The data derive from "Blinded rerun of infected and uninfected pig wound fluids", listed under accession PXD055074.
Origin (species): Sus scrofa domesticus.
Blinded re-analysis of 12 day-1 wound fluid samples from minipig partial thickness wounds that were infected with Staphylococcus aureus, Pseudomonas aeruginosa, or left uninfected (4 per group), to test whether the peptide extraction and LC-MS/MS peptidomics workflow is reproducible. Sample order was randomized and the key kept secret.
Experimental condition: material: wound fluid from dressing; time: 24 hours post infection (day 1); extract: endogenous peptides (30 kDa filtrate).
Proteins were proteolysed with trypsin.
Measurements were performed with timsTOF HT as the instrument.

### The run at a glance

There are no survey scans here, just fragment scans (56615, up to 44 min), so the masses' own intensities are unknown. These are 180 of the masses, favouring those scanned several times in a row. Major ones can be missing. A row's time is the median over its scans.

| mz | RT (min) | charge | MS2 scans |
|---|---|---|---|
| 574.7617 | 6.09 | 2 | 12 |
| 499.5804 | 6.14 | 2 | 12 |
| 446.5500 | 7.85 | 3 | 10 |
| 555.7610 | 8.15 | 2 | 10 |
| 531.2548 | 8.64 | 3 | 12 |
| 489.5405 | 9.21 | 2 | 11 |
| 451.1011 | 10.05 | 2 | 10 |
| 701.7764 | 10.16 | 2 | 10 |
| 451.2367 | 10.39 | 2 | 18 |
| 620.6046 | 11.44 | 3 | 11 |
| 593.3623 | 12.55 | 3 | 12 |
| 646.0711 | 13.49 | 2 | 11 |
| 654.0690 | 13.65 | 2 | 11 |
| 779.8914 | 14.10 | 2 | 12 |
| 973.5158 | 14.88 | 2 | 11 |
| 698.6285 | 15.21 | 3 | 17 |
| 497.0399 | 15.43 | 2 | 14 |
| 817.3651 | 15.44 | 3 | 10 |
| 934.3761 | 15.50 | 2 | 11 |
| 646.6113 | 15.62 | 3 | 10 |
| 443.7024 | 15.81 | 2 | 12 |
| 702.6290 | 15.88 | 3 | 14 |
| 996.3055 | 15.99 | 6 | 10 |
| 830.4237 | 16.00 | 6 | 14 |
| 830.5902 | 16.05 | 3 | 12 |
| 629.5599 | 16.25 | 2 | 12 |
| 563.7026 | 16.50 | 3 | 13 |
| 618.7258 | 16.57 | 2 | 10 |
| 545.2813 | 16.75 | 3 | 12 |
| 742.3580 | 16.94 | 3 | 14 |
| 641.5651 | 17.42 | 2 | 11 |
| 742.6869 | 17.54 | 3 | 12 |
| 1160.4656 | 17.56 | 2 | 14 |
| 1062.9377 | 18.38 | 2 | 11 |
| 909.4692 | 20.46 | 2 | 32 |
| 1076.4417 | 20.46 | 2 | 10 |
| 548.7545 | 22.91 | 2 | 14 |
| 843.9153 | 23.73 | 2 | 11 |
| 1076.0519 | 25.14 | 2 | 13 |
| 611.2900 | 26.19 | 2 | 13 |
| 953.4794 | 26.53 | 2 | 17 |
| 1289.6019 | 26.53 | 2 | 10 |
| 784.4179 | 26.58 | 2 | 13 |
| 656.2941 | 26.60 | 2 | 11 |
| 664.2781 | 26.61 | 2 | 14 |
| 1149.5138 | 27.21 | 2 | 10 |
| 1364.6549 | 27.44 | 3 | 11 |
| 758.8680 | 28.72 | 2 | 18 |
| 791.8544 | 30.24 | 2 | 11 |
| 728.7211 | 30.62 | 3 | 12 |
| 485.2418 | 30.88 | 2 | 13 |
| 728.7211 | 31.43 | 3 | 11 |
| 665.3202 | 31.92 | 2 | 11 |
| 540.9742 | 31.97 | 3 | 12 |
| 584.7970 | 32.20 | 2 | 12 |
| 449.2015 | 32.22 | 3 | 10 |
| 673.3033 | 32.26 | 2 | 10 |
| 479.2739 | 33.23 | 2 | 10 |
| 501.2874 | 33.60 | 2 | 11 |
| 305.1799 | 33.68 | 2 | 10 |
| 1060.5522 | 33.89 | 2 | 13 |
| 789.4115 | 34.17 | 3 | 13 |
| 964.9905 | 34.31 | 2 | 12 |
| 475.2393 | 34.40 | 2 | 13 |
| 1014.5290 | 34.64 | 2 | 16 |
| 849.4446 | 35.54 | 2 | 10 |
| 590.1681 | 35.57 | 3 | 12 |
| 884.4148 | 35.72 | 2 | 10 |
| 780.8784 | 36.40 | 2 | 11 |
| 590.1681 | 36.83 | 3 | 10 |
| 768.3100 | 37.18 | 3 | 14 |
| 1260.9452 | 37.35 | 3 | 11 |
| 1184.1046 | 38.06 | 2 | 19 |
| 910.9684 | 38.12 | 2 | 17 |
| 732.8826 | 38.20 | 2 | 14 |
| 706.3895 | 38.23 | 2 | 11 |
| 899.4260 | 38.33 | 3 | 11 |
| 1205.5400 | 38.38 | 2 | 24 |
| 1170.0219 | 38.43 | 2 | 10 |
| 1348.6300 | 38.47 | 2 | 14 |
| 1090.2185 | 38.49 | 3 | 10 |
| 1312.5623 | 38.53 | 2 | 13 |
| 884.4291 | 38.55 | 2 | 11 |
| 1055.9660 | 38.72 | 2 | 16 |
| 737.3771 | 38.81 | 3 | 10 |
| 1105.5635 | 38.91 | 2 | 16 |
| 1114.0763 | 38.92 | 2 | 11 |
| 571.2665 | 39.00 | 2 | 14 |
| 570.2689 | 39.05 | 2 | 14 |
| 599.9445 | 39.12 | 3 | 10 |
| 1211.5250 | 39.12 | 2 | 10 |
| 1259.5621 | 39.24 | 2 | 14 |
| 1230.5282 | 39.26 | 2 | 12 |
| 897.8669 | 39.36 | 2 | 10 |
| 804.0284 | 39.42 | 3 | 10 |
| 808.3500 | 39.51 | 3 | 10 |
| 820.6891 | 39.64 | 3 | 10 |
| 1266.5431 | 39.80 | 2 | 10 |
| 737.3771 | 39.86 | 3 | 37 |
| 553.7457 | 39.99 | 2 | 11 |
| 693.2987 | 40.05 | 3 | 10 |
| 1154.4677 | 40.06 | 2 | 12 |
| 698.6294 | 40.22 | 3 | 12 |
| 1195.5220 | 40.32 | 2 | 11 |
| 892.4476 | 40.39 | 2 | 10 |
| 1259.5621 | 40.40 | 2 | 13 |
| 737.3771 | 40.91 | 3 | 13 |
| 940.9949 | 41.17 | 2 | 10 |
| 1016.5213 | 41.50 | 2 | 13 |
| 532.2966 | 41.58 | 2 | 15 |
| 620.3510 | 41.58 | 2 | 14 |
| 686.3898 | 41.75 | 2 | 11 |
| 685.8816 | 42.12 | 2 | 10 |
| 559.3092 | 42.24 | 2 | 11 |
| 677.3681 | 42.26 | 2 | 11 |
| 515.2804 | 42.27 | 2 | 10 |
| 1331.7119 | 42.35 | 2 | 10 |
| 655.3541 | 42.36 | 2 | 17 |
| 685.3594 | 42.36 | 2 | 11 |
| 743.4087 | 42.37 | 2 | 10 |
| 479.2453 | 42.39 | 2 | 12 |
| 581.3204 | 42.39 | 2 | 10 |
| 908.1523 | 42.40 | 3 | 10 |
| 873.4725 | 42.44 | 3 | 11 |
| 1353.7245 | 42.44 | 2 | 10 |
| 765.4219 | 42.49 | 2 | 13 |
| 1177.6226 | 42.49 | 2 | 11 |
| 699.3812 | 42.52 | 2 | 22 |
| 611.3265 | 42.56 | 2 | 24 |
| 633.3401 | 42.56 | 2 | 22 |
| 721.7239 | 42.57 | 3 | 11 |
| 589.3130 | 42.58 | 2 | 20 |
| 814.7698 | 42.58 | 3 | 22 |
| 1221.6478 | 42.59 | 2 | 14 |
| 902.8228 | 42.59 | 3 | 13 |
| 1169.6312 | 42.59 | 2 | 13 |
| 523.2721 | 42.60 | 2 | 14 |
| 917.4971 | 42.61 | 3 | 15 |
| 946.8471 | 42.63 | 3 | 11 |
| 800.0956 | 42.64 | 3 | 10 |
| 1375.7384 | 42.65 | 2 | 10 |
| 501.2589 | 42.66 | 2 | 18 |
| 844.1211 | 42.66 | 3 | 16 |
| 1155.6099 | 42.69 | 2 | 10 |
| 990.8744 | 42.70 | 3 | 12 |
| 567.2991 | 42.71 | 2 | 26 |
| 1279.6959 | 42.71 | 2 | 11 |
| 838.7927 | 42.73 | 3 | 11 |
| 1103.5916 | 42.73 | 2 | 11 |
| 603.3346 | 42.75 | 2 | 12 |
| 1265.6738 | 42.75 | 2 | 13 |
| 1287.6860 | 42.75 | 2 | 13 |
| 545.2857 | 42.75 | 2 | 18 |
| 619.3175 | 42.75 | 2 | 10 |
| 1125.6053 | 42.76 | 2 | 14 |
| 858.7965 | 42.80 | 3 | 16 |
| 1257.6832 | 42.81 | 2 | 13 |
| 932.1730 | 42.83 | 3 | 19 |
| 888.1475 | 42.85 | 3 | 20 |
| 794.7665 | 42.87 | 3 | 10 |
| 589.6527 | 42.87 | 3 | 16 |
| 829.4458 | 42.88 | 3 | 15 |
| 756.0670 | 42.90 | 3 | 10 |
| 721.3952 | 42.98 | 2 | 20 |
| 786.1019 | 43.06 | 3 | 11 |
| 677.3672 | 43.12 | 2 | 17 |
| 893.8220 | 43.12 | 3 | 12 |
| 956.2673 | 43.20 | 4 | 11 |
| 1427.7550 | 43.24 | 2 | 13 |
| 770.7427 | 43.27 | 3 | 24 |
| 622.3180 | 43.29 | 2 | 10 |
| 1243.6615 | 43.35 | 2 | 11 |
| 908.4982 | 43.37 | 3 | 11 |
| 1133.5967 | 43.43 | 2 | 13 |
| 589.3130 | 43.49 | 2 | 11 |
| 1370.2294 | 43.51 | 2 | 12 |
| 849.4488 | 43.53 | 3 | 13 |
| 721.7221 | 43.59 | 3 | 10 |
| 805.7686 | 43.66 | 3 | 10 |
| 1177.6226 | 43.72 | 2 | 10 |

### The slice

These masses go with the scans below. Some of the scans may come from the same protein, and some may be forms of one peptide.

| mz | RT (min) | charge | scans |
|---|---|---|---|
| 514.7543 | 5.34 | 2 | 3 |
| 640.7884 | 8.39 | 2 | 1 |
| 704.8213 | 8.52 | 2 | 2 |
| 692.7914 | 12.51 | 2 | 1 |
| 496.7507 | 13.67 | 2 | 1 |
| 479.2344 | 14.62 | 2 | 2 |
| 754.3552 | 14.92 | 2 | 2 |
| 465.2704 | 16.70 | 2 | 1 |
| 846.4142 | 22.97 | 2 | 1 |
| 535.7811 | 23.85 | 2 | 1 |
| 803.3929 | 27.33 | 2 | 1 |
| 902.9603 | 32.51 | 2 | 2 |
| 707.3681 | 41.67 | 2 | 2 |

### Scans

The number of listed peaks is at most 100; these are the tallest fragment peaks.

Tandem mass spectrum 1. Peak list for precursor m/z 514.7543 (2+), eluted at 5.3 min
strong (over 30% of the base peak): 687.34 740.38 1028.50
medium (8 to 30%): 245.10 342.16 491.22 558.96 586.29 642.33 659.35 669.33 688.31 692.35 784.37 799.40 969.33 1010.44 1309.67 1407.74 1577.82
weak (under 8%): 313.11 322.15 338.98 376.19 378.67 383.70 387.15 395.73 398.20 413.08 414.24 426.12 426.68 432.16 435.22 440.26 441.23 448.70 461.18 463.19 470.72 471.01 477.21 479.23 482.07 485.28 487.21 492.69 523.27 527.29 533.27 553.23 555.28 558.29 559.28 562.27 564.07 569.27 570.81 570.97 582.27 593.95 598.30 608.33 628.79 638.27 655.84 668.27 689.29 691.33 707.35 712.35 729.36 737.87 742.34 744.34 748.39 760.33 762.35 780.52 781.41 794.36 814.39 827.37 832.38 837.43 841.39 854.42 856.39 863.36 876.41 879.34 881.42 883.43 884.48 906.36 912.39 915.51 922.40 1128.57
Peaks accounted for: y3 +PPE (342.16); y7 (799.40); b5 (586.29); b6 +T (687.34); b8^2 +PP (441.23); b5-17 (569.27); b6-18 (669.33); b7-18^2 (383.70); prec (1028.50)
Candidates, best first:
  TQARETPPE (fairly high, 90%)
Source protein: Fibrinogen alpha chain (A0A8D1JIP8)

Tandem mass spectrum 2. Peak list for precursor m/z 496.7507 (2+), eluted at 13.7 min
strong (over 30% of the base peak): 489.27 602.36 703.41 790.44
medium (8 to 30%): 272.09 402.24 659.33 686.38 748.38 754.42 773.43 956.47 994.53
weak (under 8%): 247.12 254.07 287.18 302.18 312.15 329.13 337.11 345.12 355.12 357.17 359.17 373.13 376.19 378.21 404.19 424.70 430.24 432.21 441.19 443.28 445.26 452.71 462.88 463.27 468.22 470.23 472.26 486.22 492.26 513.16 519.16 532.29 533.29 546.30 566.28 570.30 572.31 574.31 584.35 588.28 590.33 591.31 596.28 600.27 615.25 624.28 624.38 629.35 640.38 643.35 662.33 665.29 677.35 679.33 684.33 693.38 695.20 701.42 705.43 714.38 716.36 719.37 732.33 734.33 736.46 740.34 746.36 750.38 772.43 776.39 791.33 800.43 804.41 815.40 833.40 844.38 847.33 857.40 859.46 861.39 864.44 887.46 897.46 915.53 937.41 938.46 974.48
Peaks accounted for: y3 +RNI (402.24); y4 +S (489.27); y5 +L (602.36); y6 +T (703.41); y7 +S (790.44); b8 (861.39); y4-17 (472.26); y5-18 (584.35); y6-17 (686.38); y7-18 (772.43); y8-18 (859.46); y8-18^2 (430.24); b3-18 (272.09); b4-18 (373.13); b5-18 (486.22); b8-17 (844.38)
Candidates, best first:
  DSSTLSRNI (high, 99%)
Source protein: Fibrinogen alpha chain (A0A8D1JIP8)

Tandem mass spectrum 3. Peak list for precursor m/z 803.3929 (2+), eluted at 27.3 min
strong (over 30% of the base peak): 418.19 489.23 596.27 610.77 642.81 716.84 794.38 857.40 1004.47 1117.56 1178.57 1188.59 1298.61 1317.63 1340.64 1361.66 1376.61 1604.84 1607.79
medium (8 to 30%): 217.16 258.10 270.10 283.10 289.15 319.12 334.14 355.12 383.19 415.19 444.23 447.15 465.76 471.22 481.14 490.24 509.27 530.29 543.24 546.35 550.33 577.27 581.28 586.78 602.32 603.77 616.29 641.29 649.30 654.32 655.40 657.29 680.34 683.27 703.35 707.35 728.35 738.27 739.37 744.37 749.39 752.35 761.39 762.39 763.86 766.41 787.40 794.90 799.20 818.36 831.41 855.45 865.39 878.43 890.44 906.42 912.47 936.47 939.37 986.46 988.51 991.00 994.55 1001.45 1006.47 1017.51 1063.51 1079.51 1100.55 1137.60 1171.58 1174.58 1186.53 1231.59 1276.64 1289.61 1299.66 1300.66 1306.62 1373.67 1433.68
Peaks accounted for: y4 (289.15); y5 +E (418.19); y6 +A (489.23); y7 +L (602.32); y8 +F (749.39); y9 +E (878.43); y12 +DKG (1178.57); y13 +Q (1306.62); y14^2 +V (703.35); b5 (543.24); b7 +KG (728.35); b8 +E (857.40); b9 +F (1004.47); b10 +L (1117.56); b11 +A (1188.59); b12 +E (1317.63); y6-18 (471.22); y12-17^2 (581.28); y13-17 (1289.61); b6-17 (654.32); b9-18 (986.46); b14-18^2 (707.35); prec-18^2 (794.38)
Candidates, best first:
  AEVQDKGEFLAEGGGV (high, 99%)
Source protein: Fibrinogen alpha chain (A0A8D1JIP8)

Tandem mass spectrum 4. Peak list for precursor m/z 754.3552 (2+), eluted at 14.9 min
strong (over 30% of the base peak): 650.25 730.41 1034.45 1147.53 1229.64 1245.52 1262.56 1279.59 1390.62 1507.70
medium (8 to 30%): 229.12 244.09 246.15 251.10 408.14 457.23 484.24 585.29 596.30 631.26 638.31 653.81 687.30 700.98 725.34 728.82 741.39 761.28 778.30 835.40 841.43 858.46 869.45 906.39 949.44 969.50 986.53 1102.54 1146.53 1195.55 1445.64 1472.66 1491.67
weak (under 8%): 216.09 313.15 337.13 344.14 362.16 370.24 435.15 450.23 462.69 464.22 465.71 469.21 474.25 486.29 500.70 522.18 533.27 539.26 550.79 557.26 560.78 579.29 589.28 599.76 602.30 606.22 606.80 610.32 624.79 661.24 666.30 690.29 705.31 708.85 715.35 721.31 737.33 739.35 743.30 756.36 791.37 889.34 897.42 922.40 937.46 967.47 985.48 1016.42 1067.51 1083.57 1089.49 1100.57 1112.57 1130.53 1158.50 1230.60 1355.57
Peaks accounted for: y4 (474.25); y5 +Q (602.30); y6 +K (730.41); y7 +Q (858.46); y8 +Q (986.53); y9 +N (1100.57); y9^2 (550.79); b3 +DYE (408.14); b4 +N (522.18); b5 +Q (650.25); b6 +Q (778.30); b7 +K (906.39); b8 +Q (1034.45); b9 +L (1147.53); b10 +D (1262.56); b11 +Q (1390.62); y2-17 (229.12); y4-17 (457.23); y5-17 (585.29); y7-17 (841.43); y8-17 (969.50); y10-17^2 (606.80); b6-17 (761.28); b9-17 (1130.53); b10-17 (1245.52); b11-17^2 (687.30); prec (1507.70); internal KQL (370.24)
Candidates, best first:
  DYENQQKQLDQV (high, 99%)
Source protein: Fibrinogen alpha chain (A0A8D1JIP8)

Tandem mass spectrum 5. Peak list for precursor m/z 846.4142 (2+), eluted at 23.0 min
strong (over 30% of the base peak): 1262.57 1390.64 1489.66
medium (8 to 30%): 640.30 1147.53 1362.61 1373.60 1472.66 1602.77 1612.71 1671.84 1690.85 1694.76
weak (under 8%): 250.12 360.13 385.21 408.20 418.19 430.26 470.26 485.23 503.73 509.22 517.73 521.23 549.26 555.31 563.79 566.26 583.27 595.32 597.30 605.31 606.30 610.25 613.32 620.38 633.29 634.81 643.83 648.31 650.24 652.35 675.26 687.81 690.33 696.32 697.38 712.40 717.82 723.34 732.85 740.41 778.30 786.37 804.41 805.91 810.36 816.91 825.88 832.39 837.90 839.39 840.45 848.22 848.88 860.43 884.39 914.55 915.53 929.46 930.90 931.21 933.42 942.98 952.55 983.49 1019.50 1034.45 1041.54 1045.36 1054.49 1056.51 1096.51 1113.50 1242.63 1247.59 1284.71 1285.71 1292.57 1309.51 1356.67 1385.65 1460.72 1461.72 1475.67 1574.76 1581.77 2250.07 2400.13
Relative to scan 4, this peptide measures about 184.12 Da heavier. The peaks in common include scan 4's b5, b6, b8, b9, b10 and b11. Shifted by that mass: scan 4's y9 to 1284.71 (y11 here).
Peaks accounted for: y8 (914.55); y11 +NQQ (1284.71); b5 (650.24); b6 +Q (778.30); b8 +KQ (1034.45); b8^2 (517.73); b9 +L (1147.53); b10 +D (1262.57); b11 +Q (1390.64); b12 +V (1489.66); b13 +I (1602.77); b8-17^2 (509.22); b11-17 (1373.60); b12-17 (1472.66); prec-17^2 (837.90); internal QLDQ (485.23); y11 iso1 (1285.71)
Candidates, best first:
  DYENQQKQLDQVIA (high, 99%)
Source protein: Fibrinogen alpha chain (A0A8D1JIP8)

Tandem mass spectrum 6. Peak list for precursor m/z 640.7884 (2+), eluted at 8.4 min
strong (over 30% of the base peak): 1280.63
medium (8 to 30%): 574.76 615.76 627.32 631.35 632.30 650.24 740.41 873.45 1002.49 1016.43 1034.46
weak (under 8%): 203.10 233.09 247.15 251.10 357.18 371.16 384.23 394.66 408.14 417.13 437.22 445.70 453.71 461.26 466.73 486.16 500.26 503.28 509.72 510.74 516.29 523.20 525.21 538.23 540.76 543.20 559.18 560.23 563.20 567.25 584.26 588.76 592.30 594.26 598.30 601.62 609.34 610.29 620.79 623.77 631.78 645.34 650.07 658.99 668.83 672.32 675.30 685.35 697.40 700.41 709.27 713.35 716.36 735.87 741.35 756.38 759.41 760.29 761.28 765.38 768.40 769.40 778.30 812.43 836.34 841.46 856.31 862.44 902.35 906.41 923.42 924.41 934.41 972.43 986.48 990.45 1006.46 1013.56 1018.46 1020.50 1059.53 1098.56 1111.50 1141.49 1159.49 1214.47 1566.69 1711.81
Compared with scan 4, this peptide measures about 227.13 Da lighter. The peaks in common include scan 4's b3, b5, b6, b7 and b8. Shifted by that mass, divided by the ion's charge: scan 4's y6 to 503.28 (y4 here), y8 to 759.41 (y6 here), y9 to 873.45 (y7 here), y9^2 to 437.22 (y7^2 here).
Peaks accounted for: y4 (503.28); y5 +Q (631.35); y6 +Q (759.41); y7 +N (873.45); y7^2 (437.22); y8 +E (1002.49); b3 +DYE (408.14); b5 +NQ (650.24); b6 +Q (778.30); b7 +K (906.41); b7^2 (453.71); b8 +Q (1034.46); y3-18 (357.18); y9-17^2 (574.76); b6-18 (760.29); b6-17 (761.28); b8-18 (1016.43); a8 (1006.46); prec-18^2 (631.78)
Candidates, best first:
  DYENQQKQLD (high, 99%)
Source protein: Fibrinogen alpha chain (A0A8D1JIP8)

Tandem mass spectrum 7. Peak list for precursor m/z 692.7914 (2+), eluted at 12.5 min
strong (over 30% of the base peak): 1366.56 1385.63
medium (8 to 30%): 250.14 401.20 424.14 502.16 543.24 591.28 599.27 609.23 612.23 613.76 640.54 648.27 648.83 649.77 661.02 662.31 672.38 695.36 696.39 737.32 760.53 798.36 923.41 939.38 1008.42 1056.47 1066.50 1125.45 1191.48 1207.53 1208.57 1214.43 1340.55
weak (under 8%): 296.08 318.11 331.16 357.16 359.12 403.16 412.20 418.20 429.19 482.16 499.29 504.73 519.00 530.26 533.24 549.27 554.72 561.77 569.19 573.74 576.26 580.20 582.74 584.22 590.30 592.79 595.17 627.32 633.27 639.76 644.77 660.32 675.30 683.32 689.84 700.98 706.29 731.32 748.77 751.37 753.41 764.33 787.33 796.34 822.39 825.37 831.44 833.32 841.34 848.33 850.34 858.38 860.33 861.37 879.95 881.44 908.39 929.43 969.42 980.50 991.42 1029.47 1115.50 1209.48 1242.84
Peaks accounted for: y4 (331.16); y6 +PD (543.24); y8 +GH (737.32); y11 +WDS (1125.45); y12^2 +T (613.76); b6 (648.27); b9 +GHP (939.38); y13-18^2 (633.27)
Candidates, best first:
  TGTWDSGHPDPGSA (low, 55%)
  something else (low, 45%)
Source protein: Fibrinogen alpha chain (A0A8D1JIP8), if the peptide is right

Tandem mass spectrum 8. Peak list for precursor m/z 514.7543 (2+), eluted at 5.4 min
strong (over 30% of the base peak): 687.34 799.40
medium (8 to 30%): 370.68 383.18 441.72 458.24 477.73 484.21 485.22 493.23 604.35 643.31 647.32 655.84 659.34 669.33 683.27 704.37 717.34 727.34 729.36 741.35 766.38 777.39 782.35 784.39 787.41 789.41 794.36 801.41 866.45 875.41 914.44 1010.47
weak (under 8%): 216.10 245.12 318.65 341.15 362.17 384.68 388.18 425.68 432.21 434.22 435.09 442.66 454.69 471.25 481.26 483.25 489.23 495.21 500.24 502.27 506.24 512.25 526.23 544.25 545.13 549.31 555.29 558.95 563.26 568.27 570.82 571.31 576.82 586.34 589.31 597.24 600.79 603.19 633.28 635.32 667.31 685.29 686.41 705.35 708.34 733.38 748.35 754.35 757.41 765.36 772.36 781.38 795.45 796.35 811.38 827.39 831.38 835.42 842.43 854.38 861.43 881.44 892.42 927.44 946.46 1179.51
Peaks accounted for: y2 +PE (245.12); y7 (799.40); y8 +Q (927.44); b6 (687.34); b7 +P (784.39); b8 +P (881.44); y7-18 (781.38); b6-18 (669.33); b7-18 (766.38); a6 (659.34); prec-17^2 (506.24)
Candidates, best first:
  TQARETPPE (high, 98%)
Source protein: Fibrinogen alpha chain (A0A8D1JIP8)

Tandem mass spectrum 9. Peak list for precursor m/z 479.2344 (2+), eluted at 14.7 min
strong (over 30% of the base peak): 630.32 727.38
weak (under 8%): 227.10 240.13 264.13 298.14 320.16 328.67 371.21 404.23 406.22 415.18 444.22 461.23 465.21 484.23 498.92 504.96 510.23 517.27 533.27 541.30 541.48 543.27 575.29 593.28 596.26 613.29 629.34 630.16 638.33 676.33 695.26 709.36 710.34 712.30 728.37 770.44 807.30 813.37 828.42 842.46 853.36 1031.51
Peaks accounted for: y3 +WKA (404.23); y4 +E (533.27); y5 +P (630.32); y6 +P (727.38); y7 +T (828.42); y5-17 (613.29); y6-18 (709.36); y6-17 (710.34); internal EWK (444.22); internal PPEW (510.23); internal PPEWK (638.33)
Candidates, best first:
  ETPPEWKA (high, 99%)
Source protein: Fibrinogen alpha chain (A0A8D1JIP8)

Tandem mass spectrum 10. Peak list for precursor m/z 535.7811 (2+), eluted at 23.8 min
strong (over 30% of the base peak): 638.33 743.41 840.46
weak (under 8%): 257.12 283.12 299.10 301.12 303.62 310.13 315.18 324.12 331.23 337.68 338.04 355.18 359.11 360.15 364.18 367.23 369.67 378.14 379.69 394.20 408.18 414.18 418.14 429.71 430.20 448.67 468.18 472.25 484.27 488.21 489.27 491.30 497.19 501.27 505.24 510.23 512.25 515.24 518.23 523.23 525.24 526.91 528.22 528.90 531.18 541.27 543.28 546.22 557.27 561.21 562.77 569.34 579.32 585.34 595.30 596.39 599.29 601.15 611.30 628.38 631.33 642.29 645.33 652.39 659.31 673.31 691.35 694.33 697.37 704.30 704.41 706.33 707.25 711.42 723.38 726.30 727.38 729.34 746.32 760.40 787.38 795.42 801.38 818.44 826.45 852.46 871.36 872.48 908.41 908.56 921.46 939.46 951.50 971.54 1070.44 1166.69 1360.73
Peaks accounted for: y3 +KAL (331.23); y6 +PEW (743.41); y7 +P (840.46); b8 (939.46); b8-18 (921.46); internal PEWK (541.27); internal PPEWK (638.33)
Candidates, best first:
  ETPPEWKAL (fairly high, 90%)
Source protein: Fibrinogen alpha chain (A0A8D1JIP8)

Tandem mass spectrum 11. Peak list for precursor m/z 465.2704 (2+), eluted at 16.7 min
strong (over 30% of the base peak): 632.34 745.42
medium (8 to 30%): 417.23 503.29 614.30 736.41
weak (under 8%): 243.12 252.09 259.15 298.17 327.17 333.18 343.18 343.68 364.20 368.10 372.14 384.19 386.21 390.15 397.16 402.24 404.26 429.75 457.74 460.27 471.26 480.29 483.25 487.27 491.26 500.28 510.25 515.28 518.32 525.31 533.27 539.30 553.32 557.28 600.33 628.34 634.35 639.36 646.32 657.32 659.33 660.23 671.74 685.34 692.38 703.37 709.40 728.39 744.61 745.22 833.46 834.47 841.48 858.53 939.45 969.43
Peaks accounted for: y4 (503.29); y5 +E (632.34); y6 +L (745.42); y7^2 +L (429.75); y6-17 (728.39); y7-17 (841.48); internal TRQ (386.21)
Candidates, best first:
  ALLETRQV (fairly high, 95%)
Source protein: Fibrinogen alpha chain (A0A8D1JIP8)

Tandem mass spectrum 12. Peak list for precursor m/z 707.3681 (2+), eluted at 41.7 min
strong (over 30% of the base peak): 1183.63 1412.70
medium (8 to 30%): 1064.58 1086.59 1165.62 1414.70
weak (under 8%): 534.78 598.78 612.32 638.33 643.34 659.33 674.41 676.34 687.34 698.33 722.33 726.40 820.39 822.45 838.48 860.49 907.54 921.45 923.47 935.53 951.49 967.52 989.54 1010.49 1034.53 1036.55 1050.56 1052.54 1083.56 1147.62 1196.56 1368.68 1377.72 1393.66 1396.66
Against scan 10, this peptide measures about 343.17 Da heavier. Shifted by that mass: that scan's y3 to 674.41 (y6 here), y6 to 1086.59 (y9 here), y7 to 1183.63 (y10 here).
Peaks accounted for: y6 (674.41); y7 +W (860.49); y8 +E (989.54); y9 +P (1086.59); y10 +P (1183.63); b9 (1052.54); b10 +L (1165.62); y9-18^2 (534.78); b6-18 (722.33); b8-18 (921.45); b9-18 (1034.53); b10-18 (1147.62); internal PPEWK (638.33)
Candidates, best first:
  ETPPEWKALLET (high, 99%)
Source protein: Fibrinogen alpha chain (A0A8D1JIP8)

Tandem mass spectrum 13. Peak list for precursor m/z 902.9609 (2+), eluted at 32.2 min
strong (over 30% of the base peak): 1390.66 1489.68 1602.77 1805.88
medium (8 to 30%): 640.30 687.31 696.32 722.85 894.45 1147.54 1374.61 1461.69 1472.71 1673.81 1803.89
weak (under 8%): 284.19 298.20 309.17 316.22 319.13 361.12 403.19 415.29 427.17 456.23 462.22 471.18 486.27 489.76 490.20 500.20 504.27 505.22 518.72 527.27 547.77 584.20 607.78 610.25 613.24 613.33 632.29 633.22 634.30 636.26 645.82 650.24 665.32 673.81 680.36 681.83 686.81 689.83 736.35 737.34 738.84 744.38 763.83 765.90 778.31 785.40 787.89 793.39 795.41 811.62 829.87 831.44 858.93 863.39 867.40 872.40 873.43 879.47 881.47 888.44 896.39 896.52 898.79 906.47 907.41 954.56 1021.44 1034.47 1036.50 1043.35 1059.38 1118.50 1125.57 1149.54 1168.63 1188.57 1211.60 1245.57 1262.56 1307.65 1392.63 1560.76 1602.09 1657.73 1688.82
Against scan 5, this peptide measures about 113.09 Da heavier. The peaks in common include that scan's b5, b6, b8, b9, b10, b12 and b13.
Peaks accounted for: y3 +IAI (316.22); y4 +V (415.29); b5 (650.24); b6 +Q (778.31); b8 +KQ (1034.47); b9 +L (1147.54); b10 +D (1262.56); b12 +QV (1489.68); b13 +I (1602.77); b14 +A (1673.81); b5-17 (633.22); b11-18^2 (686.81); b11-17^2 (687.31); b12-18^2 (736.35); b13-17^2 (793.39); a12 (1461.69); prec-17^2 (894.45)
Candidates, best first:
  DYENQQKQLDQVIAI (high, 99%)
Source protein: Fibrinogen alpha chain (A0A8D1JIP8)

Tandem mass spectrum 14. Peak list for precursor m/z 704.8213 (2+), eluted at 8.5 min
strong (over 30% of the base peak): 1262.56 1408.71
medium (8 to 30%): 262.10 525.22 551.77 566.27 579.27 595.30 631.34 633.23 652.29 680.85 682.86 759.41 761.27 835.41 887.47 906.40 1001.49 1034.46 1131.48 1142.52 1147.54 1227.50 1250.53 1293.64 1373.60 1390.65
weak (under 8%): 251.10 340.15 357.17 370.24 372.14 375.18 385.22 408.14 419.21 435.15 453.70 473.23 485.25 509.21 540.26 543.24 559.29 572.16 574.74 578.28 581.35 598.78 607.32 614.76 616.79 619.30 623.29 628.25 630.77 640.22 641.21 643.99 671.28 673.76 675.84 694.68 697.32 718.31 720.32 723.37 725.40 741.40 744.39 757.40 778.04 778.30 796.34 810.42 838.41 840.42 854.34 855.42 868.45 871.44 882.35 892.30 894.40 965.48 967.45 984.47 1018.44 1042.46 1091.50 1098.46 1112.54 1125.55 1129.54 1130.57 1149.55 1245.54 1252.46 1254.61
Against scan 4, the neutral mass is about 99.07 Da lighter. Recurring here: that scan's b3, b6, b7, b8, b9 and b10. Moved by the same mass: scan 4's y6 to 631.34 (y5 here), y8 to 887.47 (y7 here), y9 to 1001.49 (y8 here).
Peaks accounted for: y5 (631.34); y6 +Q (759.41); y7 +Q (887.47); y8 +N (1001.49); y9 +E (1130.57); b3 +DYE (408.14); b6 +NQQ (778.30); b7 +K (906.40); b7^2 (453.70); b8 +Q (1034.46); b9 +L (1147.54); b10 +D (1262.56); y6-18 (741.40); y8-17 (984.47); y9-18 (1112.54); b6-17 (761.27); b8-17^2 (509.21); b9-18 (1129.54); b10-17 (1245.54); a2 (251.10); internal KQL (370.24); internal QQK (385.22)
Candidates, best first:
  DYENQQKQLDQ (high, 99%)
Source protein: Fibrinogen alpha chain (A0A8D1JIP8)

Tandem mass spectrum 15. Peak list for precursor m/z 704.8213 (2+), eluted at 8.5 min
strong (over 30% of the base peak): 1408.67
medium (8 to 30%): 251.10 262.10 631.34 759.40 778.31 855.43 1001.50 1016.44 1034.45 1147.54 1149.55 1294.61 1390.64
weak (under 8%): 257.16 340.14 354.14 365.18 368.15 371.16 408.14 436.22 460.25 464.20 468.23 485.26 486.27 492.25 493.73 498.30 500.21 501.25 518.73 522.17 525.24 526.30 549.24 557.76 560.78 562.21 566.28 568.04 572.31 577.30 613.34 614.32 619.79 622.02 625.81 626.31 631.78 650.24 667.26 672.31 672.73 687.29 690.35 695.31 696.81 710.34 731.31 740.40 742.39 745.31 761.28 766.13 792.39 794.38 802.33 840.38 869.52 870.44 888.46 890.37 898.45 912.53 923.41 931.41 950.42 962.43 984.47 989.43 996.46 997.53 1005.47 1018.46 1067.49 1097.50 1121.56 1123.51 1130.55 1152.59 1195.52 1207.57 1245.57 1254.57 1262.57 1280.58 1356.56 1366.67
Same precursor as scan 14 and at about the same time. The peaks in common include that scan's b6, b8, b9, b10, y5, y6, y8 and y9.
Peaks accounted for: y5 (631.34); y6 +Q (759.40); y8 +NQ (1001.50); y8^2 (501.25); y9 +E (1130.55); b3 +DYE (408.14); b4 +N (522.17); b5 +Q (650.24); b6 +Q (778.31); b8 +KQ (1034.45); b9 +L (1147.54); b10 +D (1262.57); b10^2 (631.78); y5-17 (614.32); y7-17 (870.44); y8-17 (984.47); y8-18^2 (492.25); b6-17 (761.28); b8-18 (1016.44); a2 (251.10); internal QKQL (498.30); internal ENQQ (500.21)
Candidates, best first:
  DYENQQKQLDQ (high, 99%)
Source protein: Fibrinogen alpha chain (A0A8D1JIP8)

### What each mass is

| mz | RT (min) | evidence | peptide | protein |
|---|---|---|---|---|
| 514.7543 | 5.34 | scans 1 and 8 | TQARETPPE | Fibrinogen alpha chain (A0A8D1JIP8) |
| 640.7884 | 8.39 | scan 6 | DYENQQKQLD | Fibrinogen alpha chain (A0A8D1JIP8) |
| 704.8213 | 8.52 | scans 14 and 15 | DYENQQKQLDQ | Fibrinogen alpha chain (A0A8D1JIP8) |
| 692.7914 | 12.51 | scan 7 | TGTWDSGHPDPGSA (uncertain) | Fibrinogen alpha chain (A0A8D1JIP8), if the peptide is right |
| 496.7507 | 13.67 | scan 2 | DSSTLSRNI | Fibrinogen alpha chain (A0A8D1JIP8) |
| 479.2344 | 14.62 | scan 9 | ETPPEWKA | Fibrinogen alpha chain (A0A8D1JIP8) |
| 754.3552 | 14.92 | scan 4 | DYENQQKQLDQV | Fibrinogen alpha chain (A0A8D1JIP8) |
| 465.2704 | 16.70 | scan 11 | ALLETRQV | Fibrinogen alpha chain (A0A8D1JIP8) |
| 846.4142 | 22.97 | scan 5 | DYENQQKQLDQVIA | Fibrinogen alpha chain (A0A8D1JIP8) |
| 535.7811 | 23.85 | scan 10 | ETPPEWKAL | Fibrinogen alpha chain (A0A8D1JIP8) |
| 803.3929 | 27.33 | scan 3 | AEVQDKGEFLAEGGGV | Fibrinogen alpha chain (A0A8D1JIP8) |
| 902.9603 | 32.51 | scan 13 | DYENQQKQLDQVIAI | Fibrinogen alpha chain (A0A8D1JIP8) |
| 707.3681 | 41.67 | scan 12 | ETPPEWKALLET | Fibrinogen alpha chain (A0A8D1JIP8) |

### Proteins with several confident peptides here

- Scans 1, 2, 3, 4, 5, 6, 8, 9, 10, 11, 12, 13, 14 and 15: 12 peptides of Fibrinogen alpha chain (A0A8D1JIP8). These scans cover residues 20-35, 102-110, 197-211 and 240-258 of its 923 residues. Scan 7 may belong here too.